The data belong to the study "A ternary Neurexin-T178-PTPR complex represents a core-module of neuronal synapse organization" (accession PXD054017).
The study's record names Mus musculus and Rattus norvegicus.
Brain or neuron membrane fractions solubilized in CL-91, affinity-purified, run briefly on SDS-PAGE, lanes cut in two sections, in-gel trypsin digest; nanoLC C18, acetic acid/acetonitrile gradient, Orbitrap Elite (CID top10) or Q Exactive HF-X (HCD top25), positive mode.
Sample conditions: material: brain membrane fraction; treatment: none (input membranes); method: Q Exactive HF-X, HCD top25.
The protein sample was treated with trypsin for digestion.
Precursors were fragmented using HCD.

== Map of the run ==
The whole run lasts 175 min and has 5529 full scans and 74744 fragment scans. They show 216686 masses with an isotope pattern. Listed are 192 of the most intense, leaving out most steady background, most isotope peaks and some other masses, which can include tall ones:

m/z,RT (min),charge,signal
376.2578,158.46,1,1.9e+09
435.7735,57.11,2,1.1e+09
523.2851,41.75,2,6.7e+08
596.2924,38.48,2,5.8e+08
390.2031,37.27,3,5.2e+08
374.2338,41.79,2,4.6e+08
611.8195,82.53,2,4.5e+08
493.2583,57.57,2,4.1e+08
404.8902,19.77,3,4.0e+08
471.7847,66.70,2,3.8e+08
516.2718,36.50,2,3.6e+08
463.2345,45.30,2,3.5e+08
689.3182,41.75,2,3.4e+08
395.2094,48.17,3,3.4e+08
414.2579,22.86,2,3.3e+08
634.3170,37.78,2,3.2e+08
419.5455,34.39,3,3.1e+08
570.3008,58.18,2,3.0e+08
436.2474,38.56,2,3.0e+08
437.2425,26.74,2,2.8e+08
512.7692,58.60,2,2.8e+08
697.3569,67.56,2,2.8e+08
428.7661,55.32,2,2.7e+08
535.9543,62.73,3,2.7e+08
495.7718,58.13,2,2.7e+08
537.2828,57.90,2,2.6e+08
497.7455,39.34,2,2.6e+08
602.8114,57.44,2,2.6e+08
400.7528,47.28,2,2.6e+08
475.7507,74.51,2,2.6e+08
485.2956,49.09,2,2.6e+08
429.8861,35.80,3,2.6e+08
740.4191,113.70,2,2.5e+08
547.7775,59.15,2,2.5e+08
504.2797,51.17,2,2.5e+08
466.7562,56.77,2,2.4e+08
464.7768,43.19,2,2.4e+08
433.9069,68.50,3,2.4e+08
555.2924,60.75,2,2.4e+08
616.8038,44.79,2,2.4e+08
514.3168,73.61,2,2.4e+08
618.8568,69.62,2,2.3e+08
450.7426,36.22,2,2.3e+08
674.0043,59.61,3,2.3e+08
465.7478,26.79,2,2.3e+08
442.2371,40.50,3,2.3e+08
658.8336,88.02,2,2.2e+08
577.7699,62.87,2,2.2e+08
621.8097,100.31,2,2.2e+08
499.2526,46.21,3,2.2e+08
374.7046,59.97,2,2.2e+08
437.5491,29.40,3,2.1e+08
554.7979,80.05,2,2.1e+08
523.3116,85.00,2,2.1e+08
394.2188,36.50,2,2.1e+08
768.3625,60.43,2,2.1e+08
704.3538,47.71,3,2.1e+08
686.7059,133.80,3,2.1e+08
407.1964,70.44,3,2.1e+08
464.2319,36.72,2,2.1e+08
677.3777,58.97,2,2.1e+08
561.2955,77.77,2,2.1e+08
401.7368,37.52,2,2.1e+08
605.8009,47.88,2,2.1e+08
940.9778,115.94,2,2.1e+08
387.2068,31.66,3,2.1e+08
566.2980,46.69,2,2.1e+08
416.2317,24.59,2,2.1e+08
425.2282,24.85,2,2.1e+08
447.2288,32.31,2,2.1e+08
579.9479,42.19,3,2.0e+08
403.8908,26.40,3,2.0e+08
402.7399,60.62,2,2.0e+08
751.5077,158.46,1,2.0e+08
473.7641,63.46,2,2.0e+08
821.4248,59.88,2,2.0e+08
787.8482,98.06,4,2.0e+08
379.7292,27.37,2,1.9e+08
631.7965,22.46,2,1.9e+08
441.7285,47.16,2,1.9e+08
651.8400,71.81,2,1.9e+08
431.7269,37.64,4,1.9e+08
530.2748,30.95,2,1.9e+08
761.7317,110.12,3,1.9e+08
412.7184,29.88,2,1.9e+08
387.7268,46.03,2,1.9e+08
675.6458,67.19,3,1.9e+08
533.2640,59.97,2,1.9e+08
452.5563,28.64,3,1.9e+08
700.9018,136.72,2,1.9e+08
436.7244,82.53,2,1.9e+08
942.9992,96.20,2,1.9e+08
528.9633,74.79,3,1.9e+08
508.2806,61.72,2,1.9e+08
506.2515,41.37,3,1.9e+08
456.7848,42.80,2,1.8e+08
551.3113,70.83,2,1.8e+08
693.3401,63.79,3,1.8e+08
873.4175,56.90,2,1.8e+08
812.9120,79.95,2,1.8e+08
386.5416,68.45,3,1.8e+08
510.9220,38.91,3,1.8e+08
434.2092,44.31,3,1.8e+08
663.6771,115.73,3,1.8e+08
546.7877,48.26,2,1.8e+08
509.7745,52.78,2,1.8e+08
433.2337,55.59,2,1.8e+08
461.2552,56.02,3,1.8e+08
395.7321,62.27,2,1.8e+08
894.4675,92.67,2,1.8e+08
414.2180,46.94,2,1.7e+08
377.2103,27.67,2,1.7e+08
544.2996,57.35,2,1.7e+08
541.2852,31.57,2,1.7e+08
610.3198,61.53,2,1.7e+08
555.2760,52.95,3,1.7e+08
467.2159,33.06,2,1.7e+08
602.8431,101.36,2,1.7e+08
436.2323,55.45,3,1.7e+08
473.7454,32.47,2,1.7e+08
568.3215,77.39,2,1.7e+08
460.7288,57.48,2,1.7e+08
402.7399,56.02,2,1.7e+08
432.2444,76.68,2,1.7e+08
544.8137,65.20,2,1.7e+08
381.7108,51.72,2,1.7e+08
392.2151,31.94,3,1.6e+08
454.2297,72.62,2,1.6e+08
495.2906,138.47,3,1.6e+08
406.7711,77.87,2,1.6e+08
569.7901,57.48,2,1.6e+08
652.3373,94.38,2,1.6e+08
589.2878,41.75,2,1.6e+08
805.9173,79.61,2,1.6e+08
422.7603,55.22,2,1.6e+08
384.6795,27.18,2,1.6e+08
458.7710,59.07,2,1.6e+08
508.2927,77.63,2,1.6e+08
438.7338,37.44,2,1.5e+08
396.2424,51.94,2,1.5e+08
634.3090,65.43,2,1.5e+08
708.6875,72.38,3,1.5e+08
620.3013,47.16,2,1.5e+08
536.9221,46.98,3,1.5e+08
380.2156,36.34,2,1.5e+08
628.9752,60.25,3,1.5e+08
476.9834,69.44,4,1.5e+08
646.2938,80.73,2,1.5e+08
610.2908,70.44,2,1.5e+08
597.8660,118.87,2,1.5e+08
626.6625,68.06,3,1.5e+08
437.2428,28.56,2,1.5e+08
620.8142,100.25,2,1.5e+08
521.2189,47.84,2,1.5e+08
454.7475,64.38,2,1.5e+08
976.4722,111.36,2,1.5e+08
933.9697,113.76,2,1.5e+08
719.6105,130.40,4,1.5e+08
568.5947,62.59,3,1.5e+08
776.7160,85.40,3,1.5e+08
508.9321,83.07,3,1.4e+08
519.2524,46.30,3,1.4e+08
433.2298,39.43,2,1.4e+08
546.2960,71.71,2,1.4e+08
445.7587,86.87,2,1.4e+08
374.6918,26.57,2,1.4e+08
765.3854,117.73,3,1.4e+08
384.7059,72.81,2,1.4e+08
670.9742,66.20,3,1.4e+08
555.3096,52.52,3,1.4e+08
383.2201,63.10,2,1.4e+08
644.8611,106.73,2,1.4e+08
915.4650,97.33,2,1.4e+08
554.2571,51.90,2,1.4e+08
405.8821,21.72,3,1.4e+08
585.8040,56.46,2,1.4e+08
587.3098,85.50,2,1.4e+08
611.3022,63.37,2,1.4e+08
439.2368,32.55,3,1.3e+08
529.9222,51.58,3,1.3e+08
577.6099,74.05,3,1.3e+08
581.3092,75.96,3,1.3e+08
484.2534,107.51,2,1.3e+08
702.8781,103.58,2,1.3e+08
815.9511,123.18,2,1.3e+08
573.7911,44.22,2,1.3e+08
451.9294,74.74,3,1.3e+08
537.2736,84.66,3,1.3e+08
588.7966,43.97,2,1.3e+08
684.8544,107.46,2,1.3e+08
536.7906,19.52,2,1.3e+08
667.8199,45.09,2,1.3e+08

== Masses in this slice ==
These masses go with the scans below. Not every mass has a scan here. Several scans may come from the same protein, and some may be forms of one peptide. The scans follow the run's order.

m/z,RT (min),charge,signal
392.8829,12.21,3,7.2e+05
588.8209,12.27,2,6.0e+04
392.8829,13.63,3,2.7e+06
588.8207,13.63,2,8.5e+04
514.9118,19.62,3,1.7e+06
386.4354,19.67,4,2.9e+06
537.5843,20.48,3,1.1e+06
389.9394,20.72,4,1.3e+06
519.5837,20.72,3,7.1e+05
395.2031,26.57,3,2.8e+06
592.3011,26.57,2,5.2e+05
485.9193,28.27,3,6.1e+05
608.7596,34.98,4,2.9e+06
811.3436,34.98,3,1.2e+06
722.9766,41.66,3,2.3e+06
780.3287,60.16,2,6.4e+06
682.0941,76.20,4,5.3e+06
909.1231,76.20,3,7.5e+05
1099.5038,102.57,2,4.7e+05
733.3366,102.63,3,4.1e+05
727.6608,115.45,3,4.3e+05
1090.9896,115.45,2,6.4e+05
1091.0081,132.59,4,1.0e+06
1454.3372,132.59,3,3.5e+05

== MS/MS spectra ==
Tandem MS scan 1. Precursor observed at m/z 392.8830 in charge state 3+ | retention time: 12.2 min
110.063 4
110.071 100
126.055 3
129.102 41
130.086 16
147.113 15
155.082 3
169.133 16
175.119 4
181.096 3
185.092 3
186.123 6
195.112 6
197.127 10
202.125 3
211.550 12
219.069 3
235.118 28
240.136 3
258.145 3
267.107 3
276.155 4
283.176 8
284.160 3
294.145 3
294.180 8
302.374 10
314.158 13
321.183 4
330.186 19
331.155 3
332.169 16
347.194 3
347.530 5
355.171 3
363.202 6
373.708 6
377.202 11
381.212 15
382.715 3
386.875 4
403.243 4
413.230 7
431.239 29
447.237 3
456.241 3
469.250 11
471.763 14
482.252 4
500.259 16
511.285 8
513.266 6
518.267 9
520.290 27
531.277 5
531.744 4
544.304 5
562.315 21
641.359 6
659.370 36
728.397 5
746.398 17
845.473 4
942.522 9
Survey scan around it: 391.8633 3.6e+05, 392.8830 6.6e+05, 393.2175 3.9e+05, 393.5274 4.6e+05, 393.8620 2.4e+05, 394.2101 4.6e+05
Match: HPPVSPGKTEK
Conf.: 99%
Peaks accounted for:
110.071  Imm-H
129.102  y1-H2O
130.086  y1-NH3
147.113  y1
155.082  internal PG
169.133  internal PV-CO
185.092  internal SP
186.123  internal GK
195.112  internal PP
197.127  internal PV
235.118  b2
258.145  y2-H2O
276.155  y2
283.176  internal PGK
284.160  internal PVS
294.180  internal PPV
314.158  b3-H2O
321.183  y6-H2O++
330.186  y6++
332.169  b3
347.194  y10+++
373.708  y7++
377.202  y3
381.212  internal PPVS
386.875  precursor-H2O+++
403.243  a4
413.230  b4-H2O
431.239  b4
471.763  y9++
500.259  b5-H2O
511.285  y10-H2O++
513.266  internal PGKTE
518.267  b5
520.290  y10++
544.304  y5-H2O
562.315  y5
641.359  y6-H2O
659.370  y6
728.397  y7-H2O
746.398  y7
845.473  y8
942.522  y9

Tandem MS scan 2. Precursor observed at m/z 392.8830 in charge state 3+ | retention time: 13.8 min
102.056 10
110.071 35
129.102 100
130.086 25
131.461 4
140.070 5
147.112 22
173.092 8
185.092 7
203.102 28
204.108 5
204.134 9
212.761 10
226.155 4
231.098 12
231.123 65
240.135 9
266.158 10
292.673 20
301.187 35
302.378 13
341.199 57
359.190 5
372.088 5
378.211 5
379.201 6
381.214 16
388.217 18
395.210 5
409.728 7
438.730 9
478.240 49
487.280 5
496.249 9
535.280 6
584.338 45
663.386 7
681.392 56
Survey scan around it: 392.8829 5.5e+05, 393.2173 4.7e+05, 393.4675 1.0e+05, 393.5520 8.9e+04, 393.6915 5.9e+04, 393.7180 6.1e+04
Match: TEKHPPVSPGK
Conf.: 99%
Peaks accounted for:
102.056  Imm-E
110.071  Imm-H
129.102  y1-H2O
130.086  y1-NH3
147.112  y1
185.092  internal SP
203.102  a2
204.108  a2 M+1
204.134  y2
231.098  b2
266.158  internal KH
292.673  y6++
301.187  y3
341.199  y7++
359.190  b3
381.214  internal PPVS
388.217  y4
409.728  y8++
438.730  b8++
478.240  b4-H2O
496.249  b4
535.280  internal PPVSPG
584.338  y6
663.386  y7-H2O
681.392  y7

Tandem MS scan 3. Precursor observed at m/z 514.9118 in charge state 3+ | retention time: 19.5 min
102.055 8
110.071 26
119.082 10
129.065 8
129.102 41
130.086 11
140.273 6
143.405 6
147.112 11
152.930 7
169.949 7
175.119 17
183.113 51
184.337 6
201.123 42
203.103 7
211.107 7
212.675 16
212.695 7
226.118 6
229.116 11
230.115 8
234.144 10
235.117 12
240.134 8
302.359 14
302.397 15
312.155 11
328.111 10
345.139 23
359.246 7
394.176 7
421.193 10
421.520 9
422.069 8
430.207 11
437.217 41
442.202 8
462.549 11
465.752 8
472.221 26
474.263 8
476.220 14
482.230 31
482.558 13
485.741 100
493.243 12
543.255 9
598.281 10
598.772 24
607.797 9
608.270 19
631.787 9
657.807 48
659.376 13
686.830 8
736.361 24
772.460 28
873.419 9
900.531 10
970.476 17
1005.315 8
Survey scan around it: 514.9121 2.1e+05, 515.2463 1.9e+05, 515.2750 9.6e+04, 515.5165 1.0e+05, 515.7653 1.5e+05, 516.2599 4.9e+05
Match: EVTQDPHKDVC(+57.02)SK
Conf.: 99%
Peaks accounted for:
102.055  a1
110.071  Imm-H
129.102  y1-H2O
130.086  y1-NH3
147.112  y1
201.123  a2
211.107  b2-H2O
229.116  b2
230.115  internal TQ
234.144  y2
235.117  internal PH
312.155  b3-H2O
345.139  internal TQD
394.176  y3
437.217  y7++
476.220  y4-NH3
485.741  y8++
493.243  y4
543.255  y9++
598.281  y10-H2O++
598.772  y10-NH3++
608.270  y5
657.807  y11++
736.361  y6
873.419  y7
970.476  y8

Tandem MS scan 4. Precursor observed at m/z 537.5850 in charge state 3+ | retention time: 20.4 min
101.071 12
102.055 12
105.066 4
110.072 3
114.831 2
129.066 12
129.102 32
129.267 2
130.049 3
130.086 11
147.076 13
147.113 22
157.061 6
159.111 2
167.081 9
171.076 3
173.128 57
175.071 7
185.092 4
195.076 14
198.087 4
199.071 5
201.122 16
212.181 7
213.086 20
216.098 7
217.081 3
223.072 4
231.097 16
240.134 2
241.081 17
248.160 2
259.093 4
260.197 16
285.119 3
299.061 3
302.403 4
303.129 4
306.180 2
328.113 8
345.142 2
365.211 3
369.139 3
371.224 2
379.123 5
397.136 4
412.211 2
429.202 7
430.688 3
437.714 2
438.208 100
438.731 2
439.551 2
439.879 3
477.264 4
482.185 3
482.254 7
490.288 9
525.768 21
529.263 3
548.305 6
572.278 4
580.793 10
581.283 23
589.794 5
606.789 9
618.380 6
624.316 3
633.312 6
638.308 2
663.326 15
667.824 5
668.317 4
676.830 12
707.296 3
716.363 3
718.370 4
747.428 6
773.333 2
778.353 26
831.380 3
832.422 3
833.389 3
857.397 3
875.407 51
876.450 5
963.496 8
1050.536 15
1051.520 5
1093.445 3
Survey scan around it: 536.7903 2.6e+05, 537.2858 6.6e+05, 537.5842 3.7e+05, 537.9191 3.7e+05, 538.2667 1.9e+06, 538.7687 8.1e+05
Match: EESSQSSEEKTELK
Conf.: 99%
Peaks accounted for:
101.071  Imm-Q
102.055  a1
129.102  y1-H2O
130.086  y1-NH3
147.113  y1
231.097  a2
241.081  b2-H2O
259.093  b2
260.197  y2
285.119  internal SSQ-H2O
303.129  internal SSQ
328.113  b3-H2O
365.211  y6-H2O++
371.224  y3-H2O
438.731  y7++
482.254  y8++
490.288  y4
525.768  y9++
580.793  y10-H2O++
581.283  y10-NH3++
589.794  y10++
618.380  y5
624.316  y11-H2O++
633.312  y11++
667.824  y12-H2O++
668.317  y12-NH3++
676.830  y12++
747.428  y6
963.496  y8
1050.536  y9

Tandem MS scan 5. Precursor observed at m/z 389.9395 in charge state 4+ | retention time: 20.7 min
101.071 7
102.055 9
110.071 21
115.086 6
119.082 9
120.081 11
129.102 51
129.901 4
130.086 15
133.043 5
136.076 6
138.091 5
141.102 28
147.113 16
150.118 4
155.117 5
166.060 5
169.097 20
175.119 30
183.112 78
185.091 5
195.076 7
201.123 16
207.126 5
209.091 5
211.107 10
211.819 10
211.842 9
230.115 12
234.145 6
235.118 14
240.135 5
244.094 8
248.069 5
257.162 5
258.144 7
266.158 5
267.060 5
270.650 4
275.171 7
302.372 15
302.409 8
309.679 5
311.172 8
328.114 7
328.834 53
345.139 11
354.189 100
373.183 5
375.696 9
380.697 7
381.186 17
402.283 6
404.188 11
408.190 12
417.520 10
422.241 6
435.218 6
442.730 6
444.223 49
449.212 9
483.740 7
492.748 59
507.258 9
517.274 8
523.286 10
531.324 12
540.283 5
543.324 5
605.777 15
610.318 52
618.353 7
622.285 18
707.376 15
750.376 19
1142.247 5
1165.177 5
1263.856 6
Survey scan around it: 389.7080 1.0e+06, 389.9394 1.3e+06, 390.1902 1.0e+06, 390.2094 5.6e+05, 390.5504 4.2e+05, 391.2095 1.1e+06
Relative to scan 3, the neutral mass is about 14.02 Da heavier. Shared peaks include scan 3's y1 and y2. Moved by the same mass, divided by the ion's charge: that scan's y3 to 408.190, y4 to 507.258, y5 to 622.285, y6 to 750.376, y7++ to 444.223.
Match: EVTQDPHKDVC(+71.04)SK
Conf.: 90%
Peaks accounted for:
101.071  Imm-Q
102.055  a1
110.071  Imm-H
129.102  y1-H2O
130.086  y1-NH3
147.113  y1
201.123  a2
211.107  b2-H2O
234.145  y2
328.834  y8+++
345.139  internal TQD
375.696  y6++
381.186  internal HKD
404.188  b7++
408.190  y3
435.218  y7-H2O++
444.223  y7++
483.740  y8-H2O++
492.748  y8++
507.258  y4
605.777  y10-NH3++
622.285  y5
750.376  y6

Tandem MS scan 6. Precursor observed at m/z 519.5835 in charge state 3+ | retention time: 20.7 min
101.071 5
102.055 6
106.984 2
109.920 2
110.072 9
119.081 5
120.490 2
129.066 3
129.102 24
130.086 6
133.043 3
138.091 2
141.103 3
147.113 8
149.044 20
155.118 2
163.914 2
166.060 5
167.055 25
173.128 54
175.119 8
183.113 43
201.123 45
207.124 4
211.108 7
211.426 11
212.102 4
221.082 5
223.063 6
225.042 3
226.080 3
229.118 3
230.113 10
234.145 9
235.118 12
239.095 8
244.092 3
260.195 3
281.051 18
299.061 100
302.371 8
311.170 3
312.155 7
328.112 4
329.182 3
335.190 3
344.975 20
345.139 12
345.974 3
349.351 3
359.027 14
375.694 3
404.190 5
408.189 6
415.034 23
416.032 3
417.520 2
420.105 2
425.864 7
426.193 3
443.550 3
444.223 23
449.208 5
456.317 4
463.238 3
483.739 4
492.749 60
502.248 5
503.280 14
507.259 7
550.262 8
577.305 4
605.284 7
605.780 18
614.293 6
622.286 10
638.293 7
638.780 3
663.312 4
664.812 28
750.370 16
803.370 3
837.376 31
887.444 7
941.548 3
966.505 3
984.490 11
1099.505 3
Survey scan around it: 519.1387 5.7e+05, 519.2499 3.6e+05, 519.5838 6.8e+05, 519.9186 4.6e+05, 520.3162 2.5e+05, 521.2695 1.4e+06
The same neutral mass as scan 5, in a different charge state and at about the same time. Shared peaks include that scan's y1, y2, y3, y4, y5, y6++, y7++ and y8++.
Match: EVTQDPHKDVC(+71.04)SK
Conf.: 90%
Peaks accounted for:
101.071  Imm-Q
102.055  a1
110.072  Imm-H
129.102  y1-H2O
130.086  y1-NH3
147.113  y1
201.123  a2
211.108  b2-H2O
229.118  b2
234.145  y2
311.170  internal VTQ-H2O
312.155  b3-H2O
329.182  internal VTQ
345.139  internal TQD
375.694  y6++
408.189  y3
443.550  y11+++
444.223  y7++
483.739  y8-H2O++
492.749  y8++
507.259  y4
550.262  y9++
577.305  internal PHKDV
605.780  y10-NH3++
614.293  y10++
622.286  y5
664.812  y11++
887.444  y7
984.490  y8

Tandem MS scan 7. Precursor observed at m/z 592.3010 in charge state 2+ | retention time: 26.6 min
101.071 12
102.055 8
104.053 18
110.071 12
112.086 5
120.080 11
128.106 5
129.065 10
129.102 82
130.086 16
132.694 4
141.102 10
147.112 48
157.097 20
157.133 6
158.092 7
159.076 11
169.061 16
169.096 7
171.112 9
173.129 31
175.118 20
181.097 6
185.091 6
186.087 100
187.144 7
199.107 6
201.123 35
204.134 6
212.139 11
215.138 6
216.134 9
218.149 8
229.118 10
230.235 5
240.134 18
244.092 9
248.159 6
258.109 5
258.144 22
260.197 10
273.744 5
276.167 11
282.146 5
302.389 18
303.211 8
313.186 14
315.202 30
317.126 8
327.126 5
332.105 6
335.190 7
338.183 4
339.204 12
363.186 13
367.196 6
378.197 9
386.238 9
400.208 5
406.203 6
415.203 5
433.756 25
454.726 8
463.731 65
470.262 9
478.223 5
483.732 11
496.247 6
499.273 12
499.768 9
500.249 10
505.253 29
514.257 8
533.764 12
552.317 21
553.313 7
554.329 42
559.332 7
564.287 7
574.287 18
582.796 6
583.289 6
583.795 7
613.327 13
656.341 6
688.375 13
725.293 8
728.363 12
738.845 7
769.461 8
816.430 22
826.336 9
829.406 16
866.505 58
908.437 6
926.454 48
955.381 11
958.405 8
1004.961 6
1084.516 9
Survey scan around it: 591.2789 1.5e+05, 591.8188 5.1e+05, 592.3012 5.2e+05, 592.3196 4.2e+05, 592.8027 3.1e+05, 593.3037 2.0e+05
Match: VGTPTDIHSEK
Conf.: 99%
Peaks accounted for:
102.055  Imm-E
110.071  Imm-H
129.102  a2
130.086  y1-NH3
147.112  y1
157.097  b2
240.134  b3-H2O
258.144  b3
338.183  internal IHS
363.186  y3
406.203  y7-H2O++
415.203  y7++
454.726  b9++
463.731  y8++
500.249  y4
505.253  y9-H2O++
514.257  y9++
533.764  y10-H2O++
583.289  precursor-H2O++
583.795  precursor-H2O++ M+1
613.327  y5
728.363  y6
829.406  y7
908.437  b9
926.454  y8
1084.516  y10
Probably co-isolated: DLETSC(+57.02)SDTR/2 at m/z 592.25, with y1 175.118, b2 229.118, y2 276.167, y4 478.223, y6 725.293, y7 826.336, y8 955.381

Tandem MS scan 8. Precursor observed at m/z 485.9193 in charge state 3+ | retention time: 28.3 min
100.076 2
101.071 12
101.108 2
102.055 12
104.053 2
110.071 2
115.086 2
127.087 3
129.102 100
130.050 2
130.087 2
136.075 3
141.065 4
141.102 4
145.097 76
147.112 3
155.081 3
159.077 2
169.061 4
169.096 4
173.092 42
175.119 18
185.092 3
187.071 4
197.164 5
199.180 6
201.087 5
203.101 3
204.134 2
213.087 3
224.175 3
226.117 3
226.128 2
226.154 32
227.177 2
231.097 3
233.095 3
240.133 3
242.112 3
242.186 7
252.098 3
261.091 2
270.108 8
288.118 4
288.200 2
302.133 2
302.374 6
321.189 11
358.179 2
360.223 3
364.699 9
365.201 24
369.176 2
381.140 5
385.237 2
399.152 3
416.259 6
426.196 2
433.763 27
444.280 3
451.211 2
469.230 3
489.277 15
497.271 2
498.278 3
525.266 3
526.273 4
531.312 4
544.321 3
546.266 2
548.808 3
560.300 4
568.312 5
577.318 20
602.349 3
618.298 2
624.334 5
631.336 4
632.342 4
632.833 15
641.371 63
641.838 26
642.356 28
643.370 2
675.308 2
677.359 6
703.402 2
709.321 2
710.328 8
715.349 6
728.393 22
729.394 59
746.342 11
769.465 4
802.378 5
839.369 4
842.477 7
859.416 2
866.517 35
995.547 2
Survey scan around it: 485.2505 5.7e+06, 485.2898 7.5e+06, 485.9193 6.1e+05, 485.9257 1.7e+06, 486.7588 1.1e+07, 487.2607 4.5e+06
Match: TAEGTEPKPQGAIR selected as M+1
Conf.: 70%
Peaks accounted for:
101.071  Imm-Q
101.108  Imm-K
102.055  Imm-E
141.065  internal GT-H2O
145.097  a2
155.081  b2-H2O
159.077  internal GT
169.061  internal EG-H2O
173.092  b2
175.119  y1
187.071  internal EG
201.087  internal AE
203.101  internal TE-CO
213.087  internal TE-H2O
226.117  internal PQ
226.154  internal PK
231.097  internal TE
270.108  internal EGT-H2O
288.118  internal EGT
288.200  y2
302.133  b3
321.189  y6++
385.237  y7++
416.259  y4
433.763  y8++
489.277  y9-H2O++
498.278  y9++
544.321  y5
548.808  y10++
568.312  y11-H2O++
577.318  y11++
632.833  y12-H2O++
641.371  y6
641.838  y12++
677.359  y13++
769.465  y7
866.517  y8

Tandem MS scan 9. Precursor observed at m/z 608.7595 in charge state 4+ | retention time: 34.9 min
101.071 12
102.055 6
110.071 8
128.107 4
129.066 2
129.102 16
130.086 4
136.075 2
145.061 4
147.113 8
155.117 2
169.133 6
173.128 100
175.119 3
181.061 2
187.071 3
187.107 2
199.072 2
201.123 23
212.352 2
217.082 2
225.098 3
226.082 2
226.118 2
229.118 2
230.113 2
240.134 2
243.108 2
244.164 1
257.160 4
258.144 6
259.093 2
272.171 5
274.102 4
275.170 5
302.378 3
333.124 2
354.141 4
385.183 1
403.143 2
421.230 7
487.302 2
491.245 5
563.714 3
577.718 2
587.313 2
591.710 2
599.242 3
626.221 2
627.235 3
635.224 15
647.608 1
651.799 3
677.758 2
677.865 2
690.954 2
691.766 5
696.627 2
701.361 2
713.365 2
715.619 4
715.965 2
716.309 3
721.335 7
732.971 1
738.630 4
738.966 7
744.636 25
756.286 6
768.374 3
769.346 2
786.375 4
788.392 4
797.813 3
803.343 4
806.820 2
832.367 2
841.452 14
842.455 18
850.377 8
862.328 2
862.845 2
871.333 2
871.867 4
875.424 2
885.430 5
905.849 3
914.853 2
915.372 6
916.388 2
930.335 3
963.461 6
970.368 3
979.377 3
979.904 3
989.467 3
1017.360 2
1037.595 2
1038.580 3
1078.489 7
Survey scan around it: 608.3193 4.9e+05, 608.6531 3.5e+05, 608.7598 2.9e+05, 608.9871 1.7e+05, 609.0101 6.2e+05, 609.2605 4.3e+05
Match: TVSGEESHC(+57.02)E(+14.02)SHDLETESEQK
Conf.: 80%
Peaks accounted for:
101.071  Imm-Q
102.055  Imm-E
110.071  Imm-H
129.102  y1-H2O
130.086  y1-NH3
145.061  internal SG
147.113  y1
173.128  a2
187.071  internal GE
187.107  internal VS
199.072  internal ES-H2O
201.123  b2
217.082  internal ES
225.098  internal SH
229.118  internal DL
257.160  y2-H2O
258.144  y2-NH3
259.093  internal EE
274.102  internal SGE
275.170  y2
354.141  internal ESH
403.143  internal SGEE
491.245  y4
651.799  y11++
715.619  y18+++
715.965  y18+++ M+1
716.309  y18+++ M+2
721.335  y6
744.636  y19+++
803.343  y13++
832.367  y7-H2O
850.377  y7
871.867  y14++
963.461  y8
979.904  y16++
1078.489  y9

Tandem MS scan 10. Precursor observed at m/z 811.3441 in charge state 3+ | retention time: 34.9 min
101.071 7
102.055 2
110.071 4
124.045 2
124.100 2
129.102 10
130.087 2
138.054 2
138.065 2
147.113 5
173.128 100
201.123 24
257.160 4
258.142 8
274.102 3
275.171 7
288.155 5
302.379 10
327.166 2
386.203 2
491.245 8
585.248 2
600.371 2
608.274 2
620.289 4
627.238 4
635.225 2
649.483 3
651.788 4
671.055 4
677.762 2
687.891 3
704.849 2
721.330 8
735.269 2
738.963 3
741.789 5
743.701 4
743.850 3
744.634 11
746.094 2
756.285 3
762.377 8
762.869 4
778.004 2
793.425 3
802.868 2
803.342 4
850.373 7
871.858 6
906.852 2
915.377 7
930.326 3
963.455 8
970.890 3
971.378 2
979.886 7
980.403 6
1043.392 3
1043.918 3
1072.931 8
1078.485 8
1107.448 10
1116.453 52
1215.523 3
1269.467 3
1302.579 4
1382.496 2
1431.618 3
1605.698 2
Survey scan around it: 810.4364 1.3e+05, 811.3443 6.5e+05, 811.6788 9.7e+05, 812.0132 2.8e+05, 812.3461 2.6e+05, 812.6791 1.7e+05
Match: TVSGEESHC(+71.04)ESHDLETESEQK
Conf.: 75%
Peaks accounted for:
101.071  Imm-Q
102.055  Imm-E
110.071  Imm-H
129.102  y1-H2O
130.087  y1-NH3
147.113  y1
173.128  a2
201.123  b2
257.160  y2-H2O
258.142  y2-NH3
274.102  internal SGE
275.171  y2
288.155  b3
327.166  b4-H2O
386.203  y3-H2O
491.245  y4
585.248  b6-H2O
608.274  y10++
620.289  y5
651.788  y11++
677.762  b12++
721.330  y6
735.269  b13++
744.634  y19+++
803.342  y13++
850.373  y7
871.858  y14++
906.852  b16++
915.377  y15++
963.455  y8
970.890  y16-H2O++
971.378  b17++
979.886  y16++
980.403  y16++ M+1
1072.931  y18++
1078.485  y9
1107.448  y19-H2O++
1116.453  y19++
1215.523  y10
1302.579  y11
1431.618  y12
1605.698  y13

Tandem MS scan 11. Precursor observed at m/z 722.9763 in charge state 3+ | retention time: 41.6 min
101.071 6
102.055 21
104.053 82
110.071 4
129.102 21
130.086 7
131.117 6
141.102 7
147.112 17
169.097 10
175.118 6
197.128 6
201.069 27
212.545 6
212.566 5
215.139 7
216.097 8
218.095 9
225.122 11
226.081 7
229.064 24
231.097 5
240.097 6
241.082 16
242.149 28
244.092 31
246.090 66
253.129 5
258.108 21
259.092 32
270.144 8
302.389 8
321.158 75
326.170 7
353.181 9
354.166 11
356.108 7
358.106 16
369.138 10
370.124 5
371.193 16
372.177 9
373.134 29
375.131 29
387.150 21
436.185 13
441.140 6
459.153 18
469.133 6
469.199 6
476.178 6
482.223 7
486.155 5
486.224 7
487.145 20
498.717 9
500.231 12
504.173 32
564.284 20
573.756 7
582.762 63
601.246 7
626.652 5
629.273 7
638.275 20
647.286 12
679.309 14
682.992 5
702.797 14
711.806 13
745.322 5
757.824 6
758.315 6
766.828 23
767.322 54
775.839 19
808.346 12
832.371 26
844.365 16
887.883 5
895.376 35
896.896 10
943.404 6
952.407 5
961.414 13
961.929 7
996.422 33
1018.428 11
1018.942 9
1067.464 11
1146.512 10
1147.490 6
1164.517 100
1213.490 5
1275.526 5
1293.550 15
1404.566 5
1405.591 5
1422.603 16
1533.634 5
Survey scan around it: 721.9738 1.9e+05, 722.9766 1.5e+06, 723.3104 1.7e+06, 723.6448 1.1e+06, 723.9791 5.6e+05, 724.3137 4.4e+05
Match: MNEEIQEEPATSEDKDC(+71.04)K
Conf.: 90%
Peaks accounted for:
101.071  Imm-Q
102.055  Imm-E
104.053  Imm-M
129.102  y1-H2O
130.086  y1-NH3
141.102  internal PA-CO
147.112  y1
169.097  internal PA
216.097  internal NE-CO
218.095  a2
226.081  internal NE-H2O
229.064  b2-NH3
231.097  internal EE-CO
240.097  internal QE-H2O
241.082  internal EE-H2O
242.149  internal IQ
244.092  internal NE
246.090  b2
258.108  internal QE
259.092  internal EE
270.144  internal PAT
321.158  y2
353.181  internal EIQ-H2O
354.166  internal EEI-H2O
358.106  b3-NH3
369.138  internal QEE-H2O
371.193  internal EIQ
372.177  internal EEI
373.134  internal NEE
375.131  b3
387.150  internal QEE
436.185  y3
476.178  a4
486.224  internal NEEI
487.145  b4-NH3
498.717  y8++
500.231  internal EEIQ
504.173  b4
564.284  y4
573.756  y10-H2O++
582.762  y10++
601.246  internal PATSED
638.275  y11-H2O++
647.286  y11++
679.309  y5
702.797  y12-H2O++
711.806  y12++
745.322  b6
766.828  y13-H2O++
767.322  y13-NH3++
775.839  y13++
808.346  y6
832.371  y14++
887.883  y15-H2O++
895.376  y7
896.896  y15++
952.407  y16-H2O++
961.414  y16++
961.929  y16++ M+1
996.422  y8
1018.428  y17++
1018.942  y17++ M+1
1067.464  y9
1146.512  y10-H2O
1147.490  y10-NH3
1164.517  y10
1293.550  y11
1405.591  y12-NH3
1422.603  y12
1533.634  y13-NH3

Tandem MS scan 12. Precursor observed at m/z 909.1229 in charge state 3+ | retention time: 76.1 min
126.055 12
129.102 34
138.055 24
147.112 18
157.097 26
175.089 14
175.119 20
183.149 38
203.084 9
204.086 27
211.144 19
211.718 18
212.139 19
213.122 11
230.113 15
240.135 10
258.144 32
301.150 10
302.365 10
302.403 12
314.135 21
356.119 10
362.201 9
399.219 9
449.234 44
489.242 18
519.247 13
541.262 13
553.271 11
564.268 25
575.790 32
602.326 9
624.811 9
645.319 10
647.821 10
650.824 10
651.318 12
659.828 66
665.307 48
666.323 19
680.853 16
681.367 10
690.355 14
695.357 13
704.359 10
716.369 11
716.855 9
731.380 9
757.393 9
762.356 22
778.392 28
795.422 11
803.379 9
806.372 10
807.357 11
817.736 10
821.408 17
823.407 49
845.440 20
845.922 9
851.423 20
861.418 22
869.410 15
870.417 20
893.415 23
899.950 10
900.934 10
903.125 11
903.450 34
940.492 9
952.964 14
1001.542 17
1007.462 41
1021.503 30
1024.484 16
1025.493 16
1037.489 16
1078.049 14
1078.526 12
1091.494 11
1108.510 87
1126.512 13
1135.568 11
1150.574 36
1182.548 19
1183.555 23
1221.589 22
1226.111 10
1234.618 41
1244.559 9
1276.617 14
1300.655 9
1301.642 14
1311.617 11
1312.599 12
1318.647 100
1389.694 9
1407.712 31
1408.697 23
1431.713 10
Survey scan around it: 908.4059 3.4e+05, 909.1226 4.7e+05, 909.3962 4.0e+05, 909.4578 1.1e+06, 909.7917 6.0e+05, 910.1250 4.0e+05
Relative to scan 7, the neutral mass is about 1541.76 Da heavier. Shared peaks include scan 7's b2, b3 and y1. Shifted by that mass, divided by the ion's charge: scan 7's y8++ to 1234.618 (y22++ here).
Match: VGTPTDIHSEKELPITNDITDSSQK
Conf.: 99%
Peaks accounted for:
129.102  a2
147.112  y1
157.097  b2
183.149  internal LP-CO
211.144  internal LP
240.135  b3-H2O
258.144  b3
314.135  internal PTD
362.201  y3
449.234  y4
519.247  b10++
541.262  internal PITND
564.268  y5
647.821  b12++
650.824  y12-H2O++
651.318  y12-NH3++
659.828  y12++
665.307  y6
695.357  b13-H2O++
704.359  b13++
716.369  y13++
778.392  y7
821.408  b8
823.407  y22+++
893.415  y8
900.934  y16-NH3++
903.125  precursor-H2O+++
903.450  precursor-NH3+++
952.964  y17++
1007.462  y9
1021.503  y18++
1037.489  b10
1078.049  y19++
1091.494  y10-NH3
1108.510  y10
1135.568  y20++
1221.589  y11
1226.111  b23++
1234.618  y22++
1276.617  b12-H2O
1318.647  y12
1389.694  b13-H2O
1407.712  b13
1408.697  b13 M+1
1431.713  y13
Probably co-isolated: AMSTDEGTYVC(+57.02)IAENR/2 at m/z 908.90, with y1 175.119, b2 203.084, y4 489.242, y5 602.326, y6 762.356, y7 861.418, y8 1024.484, y10 1182.548

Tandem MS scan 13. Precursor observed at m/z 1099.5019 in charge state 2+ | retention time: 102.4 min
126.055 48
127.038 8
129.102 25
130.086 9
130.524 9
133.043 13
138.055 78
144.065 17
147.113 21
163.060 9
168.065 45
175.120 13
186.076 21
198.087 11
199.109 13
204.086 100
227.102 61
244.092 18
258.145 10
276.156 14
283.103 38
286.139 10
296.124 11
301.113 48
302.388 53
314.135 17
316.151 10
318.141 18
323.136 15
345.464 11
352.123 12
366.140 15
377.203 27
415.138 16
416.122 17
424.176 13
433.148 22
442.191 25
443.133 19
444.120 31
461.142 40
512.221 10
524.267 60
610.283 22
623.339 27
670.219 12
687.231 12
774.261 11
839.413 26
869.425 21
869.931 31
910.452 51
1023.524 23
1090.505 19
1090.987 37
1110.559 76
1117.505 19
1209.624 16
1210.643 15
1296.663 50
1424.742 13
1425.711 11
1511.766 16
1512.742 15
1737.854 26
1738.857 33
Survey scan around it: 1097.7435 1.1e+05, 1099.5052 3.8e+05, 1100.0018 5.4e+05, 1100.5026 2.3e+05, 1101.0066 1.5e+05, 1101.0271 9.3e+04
Match: QDGC(+57.02)PESQSVSLASEVFTEK
Conf.: 99%
Peaks accounted for:
129.102  y1-H2O
130.086  y1-NH3
133.043  Imm-C(cam)
147.113  y1
199.109  internal PE-CO
227.102  internal PE
244.092  b2
258.145  y2-H2O
276.156  y2
283.103  b3-H2O
296.124  internal PES-H2O
301.113  b3
314.135  internal PES
316.151  internal SEV
377.203  y3
433.148  a4
442.191  internal PESQ
443.133  b4-H2O
444.120  b4-NH3
461.142  b4
524.267  y4
623.339  y5
670.219  b6-NH3
687.231  b6
774.261  b7
839.413  y7
869.425  y16++
869.931  y16++ M+1
910.452  y8
1023.524  y9
1090.505  precursor-H2O++
1090.987  precursor-NH3++
1110.559  y10
1209.624  y11
1210.643  y11 M+1
1296.663  y12
1424.742  y13
1511.766  y14
1737.854  y16
1738.857  y16 M+1

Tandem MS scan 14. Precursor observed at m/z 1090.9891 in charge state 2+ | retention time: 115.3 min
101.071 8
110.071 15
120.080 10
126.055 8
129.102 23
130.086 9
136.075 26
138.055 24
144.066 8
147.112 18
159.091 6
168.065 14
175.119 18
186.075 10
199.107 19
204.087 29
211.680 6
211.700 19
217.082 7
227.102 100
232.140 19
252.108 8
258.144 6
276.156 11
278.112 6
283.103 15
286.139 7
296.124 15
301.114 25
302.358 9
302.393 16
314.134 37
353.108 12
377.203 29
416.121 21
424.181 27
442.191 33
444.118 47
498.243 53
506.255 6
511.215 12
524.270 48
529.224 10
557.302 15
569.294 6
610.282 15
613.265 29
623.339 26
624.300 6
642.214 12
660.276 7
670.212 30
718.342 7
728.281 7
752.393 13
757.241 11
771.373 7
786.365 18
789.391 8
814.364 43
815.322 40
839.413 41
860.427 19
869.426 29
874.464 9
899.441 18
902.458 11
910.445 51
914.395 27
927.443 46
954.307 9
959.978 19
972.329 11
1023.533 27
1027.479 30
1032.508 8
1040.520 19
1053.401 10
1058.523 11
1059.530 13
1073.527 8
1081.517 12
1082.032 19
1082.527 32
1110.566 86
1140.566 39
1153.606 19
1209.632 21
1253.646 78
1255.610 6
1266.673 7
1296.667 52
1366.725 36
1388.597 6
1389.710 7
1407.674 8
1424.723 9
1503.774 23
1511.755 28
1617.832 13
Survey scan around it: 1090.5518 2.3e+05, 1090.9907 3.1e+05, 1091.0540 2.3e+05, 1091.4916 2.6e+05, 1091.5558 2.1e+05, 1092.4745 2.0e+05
Against scan 13, the neutral mass is about 17.03 Da lighter. Shared peaks include that scan's y8, y9, y10, y11, y12, y13, y14 and y16++. Moved by the same mass: scan 13's b4 to 444.118, b6 to 670.212, b7 to 757.241.
Match: (-17.03)-QDGC(+57.02)PESQSVSLASEVFTEK
Conf.: 99%
Peaks accounted for:
101.071  Imm-Q
120.080  Imm-F
129.102  y1-H2O
130.086  y1-NH3
147.112  y1
258.144  y2-H2O
276.156  y2
296.124  internal PES-H2O
314.134  internal PES
377.203  y3
416.121  a4
442.191  internal PESQ
444.118  b4
506.255  y4-H2O
524.270  y4
529.224  internal PESQS
623.339  y5
642.214  a6
670.212  b6
757.241  b7
839.413  y7
860.427  y16-H2O++
869.426  y16++
910.445  y8
972.329  b9
1023.533  y9
1053.401  b10-H2O
1110.566  y10
1209.632  y11
1296.667  y12
1424.723  y13
1511.755  y14
Probably co-isolated: VYNWNHIILLVSDDHEGR/2 at m/z 1090.55, with y1 175.119, y2 232.140, y4 498.243, y5 613.265, b6 814.364, y7 815.322, y8 914.395, b7 927.443, y9 1027.479, b8 1040.520, y10 1140.566, b9 1153.606, y11 1253.646, y12 1366.725, y13 1503.774, y14 1617.832

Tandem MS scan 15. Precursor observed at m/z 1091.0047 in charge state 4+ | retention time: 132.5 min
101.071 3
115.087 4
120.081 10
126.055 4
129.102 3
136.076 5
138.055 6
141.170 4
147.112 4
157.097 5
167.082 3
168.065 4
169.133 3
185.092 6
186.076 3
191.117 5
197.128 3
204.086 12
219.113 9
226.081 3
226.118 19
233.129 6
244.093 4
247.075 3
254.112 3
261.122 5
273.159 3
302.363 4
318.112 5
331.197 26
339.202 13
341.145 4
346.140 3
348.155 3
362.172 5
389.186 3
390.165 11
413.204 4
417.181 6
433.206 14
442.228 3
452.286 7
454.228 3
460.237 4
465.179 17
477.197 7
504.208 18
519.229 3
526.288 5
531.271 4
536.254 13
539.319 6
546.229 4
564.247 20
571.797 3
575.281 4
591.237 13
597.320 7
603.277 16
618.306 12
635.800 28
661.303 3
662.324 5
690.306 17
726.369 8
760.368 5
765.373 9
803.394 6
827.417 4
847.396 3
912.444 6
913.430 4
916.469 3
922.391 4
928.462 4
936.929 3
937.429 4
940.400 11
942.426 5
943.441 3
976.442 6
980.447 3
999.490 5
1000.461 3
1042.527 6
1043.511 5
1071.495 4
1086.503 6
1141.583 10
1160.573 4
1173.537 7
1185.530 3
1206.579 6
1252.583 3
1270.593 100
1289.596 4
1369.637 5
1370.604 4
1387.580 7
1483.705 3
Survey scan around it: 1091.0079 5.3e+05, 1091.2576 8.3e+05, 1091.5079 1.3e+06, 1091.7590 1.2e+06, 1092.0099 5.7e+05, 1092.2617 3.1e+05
Match: FAMDVPVSELAETDENSDPQIISPYENVPSSSFFSAEPSK
Conf.: 99%
Peaks accounted for:
101.071  Imm-Q
120.081  Imm-F
129.102  y1-H2O
136.076  Imm-Y
147.112  y1
157.097  y3-H2O++
167.082  internal SP-H2O
169.133  internal VP-CO
185.092  internal SP
191.117  a2
197.128  internal VP
219.113  b2
226.081  internal EN-H2O
226.118  internal PQ
233.129  internal PY-CO
244.093  internal EN
247.075  internal MD
261.122  internal PY
318.112  internal AMD
331.197  y3
339.202  internal PQI
341.145  internal DPQ
346.140  internal MDV
348.155  internal SPY
390.165  internal PYE
413.204  internal PVSE
417.181  internal AMDV
442.228  y4-H2O
452.286  internal PQII
454.228  internal DPQI
460.237  y4
465.179  b4
477.197  internal SPYE
504.208  internal PYEN
526.288  internal PVSEL
531.271  y5
536.254  a5
539.319  internal PQIIS
546.229  b5-H2O
564.247  b5
597.320  internal PVSELA
603.277  internal PYENV
618.306  y6
635.800  y12++
661.303  b6
760.368  b7
765.373  y7
847.396  b8
912.444  y8
936.929  y17++
937.429  y17++ M+1
976.442  b9
980.447  y18++
999.490  y9
1086.503  y10
1160.573  b11
1173.537  y11
1252.583  y12-H2O
1270.593  y12
1289.596  b12
1483.705  y14

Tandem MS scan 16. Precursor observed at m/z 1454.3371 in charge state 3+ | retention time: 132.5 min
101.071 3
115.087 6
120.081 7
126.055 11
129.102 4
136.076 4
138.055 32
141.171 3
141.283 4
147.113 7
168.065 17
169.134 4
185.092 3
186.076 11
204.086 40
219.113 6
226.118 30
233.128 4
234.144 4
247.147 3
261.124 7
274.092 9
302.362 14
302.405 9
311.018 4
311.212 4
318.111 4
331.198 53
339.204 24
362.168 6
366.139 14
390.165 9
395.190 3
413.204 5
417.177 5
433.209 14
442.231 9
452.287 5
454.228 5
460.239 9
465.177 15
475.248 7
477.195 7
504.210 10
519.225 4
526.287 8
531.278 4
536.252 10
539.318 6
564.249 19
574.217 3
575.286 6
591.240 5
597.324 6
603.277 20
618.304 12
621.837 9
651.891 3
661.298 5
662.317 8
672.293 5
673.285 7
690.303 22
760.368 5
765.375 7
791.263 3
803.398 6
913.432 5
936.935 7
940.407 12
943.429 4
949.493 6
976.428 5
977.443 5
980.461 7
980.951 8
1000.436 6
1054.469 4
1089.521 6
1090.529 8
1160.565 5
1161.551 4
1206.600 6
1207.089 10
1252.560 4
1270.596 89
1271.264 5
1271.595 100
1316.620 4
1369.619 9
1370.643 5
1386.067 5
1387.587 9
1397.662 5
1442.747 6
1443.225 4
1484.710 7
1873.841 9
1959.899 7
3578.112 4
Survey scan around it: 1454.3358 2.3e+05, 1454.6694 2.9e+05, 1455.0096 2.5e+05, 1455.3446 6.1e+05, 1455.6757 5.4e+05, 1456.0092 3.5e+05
The same neutral mass as scan 15, in a different charge state and at about the same time. The peaks in common include scan 15's y3, y4, y5, y6, y7, y12, y17++ and y18++.
Match: FAMDVPVSELAETDENSDPQIISPYENVPSSSFFSAEPSK
Conf.: 90%
Peaks accounted for:
101.071  Imm-Q
120.081  Imm-F
129.102  y1-H2O
136.076  Imm-Y
147.113  y1
219.113  b2
234.144  y2
318.111  internal AMD
331.198  y3
339.204  internal PQI
390.165  internal PYE
413.204  internal PVSE
417.177  internal AMDV
442.231  y4-H2O
452.287  internal PQII
454.228  internal DPQI
460.239  y4
465.177  b4
477.195  internal SPYE
504.210  internal PYEN
526.287  internal PVSEL
531.278  y5
536.252  a5
539.318  internal PQIIS
564.249  b5
597.324  internal PVSELA
603.277  internal PYENV
618.304  y6
661.298  b6
760.368  b7
765.375  y7
936.935  y17++
976.428  b9
977.443  b9 M+1
980.461  y18++
980.951  y18++ M+1
1089.521  b10
1090.529  b10 M+1
1160.565  b11
1161.551  b11 M+1
1252.560  y12-H2O
1270.596  y12
1271.595  b12-H2O
1959.899  y18

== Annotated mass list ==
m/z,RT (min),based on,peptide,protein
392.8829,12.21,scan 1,HPPVSPGKTEK,Ank2
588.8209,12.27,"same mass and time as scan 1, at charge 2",HPPVSPGKTEK,Ank2
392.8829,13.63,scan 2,TEKHPPVSPGK,Ank2
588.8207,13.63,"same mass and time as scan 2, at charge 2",TEKHPPVSPGK,Ank2
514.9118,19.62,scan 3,EVTQDPHKDVC(+57.02)SK,Ank2
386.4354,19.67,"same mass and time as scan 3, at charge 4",EVTQDPHKDVC(+57.02)SK,Ank2
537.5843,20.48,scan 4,EESSQSSEEKTELK,Ank2
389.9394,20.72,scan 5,EVTQDPHKDVC(+71.04)SK,Ank2
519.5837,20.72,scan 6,EVTQDPHKDVC(+71.04)SK,Ank2
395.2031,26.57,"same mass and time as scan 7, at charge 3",VGTPTDIHSEK,Ank2
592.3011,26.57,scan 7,VGTPTDIHSEK,Ank2
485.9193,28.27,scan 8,TAEGTEPKPQGAIR selected as M+1 (uncertain),"Ank2, if the peptide is right"
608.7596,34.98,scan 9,TVSGEESHC(+57.02)E(+14.02)SHDLETESEQK (uncertain),"Ank2, if the peptide is right"
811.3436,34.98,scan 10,TVSGEESHC(+71.04)ESHDLETESEQK (uncertain),"Ank2, if the peptide is right"
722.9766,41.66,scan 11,MNEEIQEEPATSEDKDC(+71.04)K,Ank2
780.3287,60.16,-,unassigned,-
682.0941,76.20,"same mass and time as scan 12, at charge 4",VGTPTDIHSEKELPITNDITDSSQK,Ank2
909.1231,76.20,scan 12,VGTPTDIHSEKELPITNDITDSSQK,Ank2
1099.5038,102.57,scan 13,QDGC(+57.02)PESQSVSLASEVFTEK,Ank2
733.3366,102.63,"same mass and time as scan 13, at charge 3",QDGC(+57.02)PESQSVSLASEVFTEK,Ank2
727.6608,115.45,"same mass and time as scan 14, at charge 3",(-17.03)-QDGC(+57.02)PESQSVSLASEVFTEK,Ank2
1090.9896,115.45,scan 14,(-17.03)-QDGC(+57.02)PESQSVSLASEVFTEK,Ank2
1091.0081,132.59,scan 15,FAMDVPVSELAETDENSDPQIISPYENVPSSSFFSAEPSK,Ank2
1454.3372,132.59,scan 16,FAMDVPVSELAETDENSDPQIISPYENVPSSSFFSAEPSK,Ank2

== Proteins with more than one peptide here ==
- Scans 1, 2, 3, 4, 5, 6, 7, 11, 12, 13, 14, 15 and 16: 9 peptides of Ankyrin-2 (Ank2, Q8C8R3). These scans cover residues 1683-1696, 1882-1895, 2230-2254, 2273-2305, 2683-2700 and 2861-2900 of its 3898 residues. Scans 8, 9 and 10 may belong here too.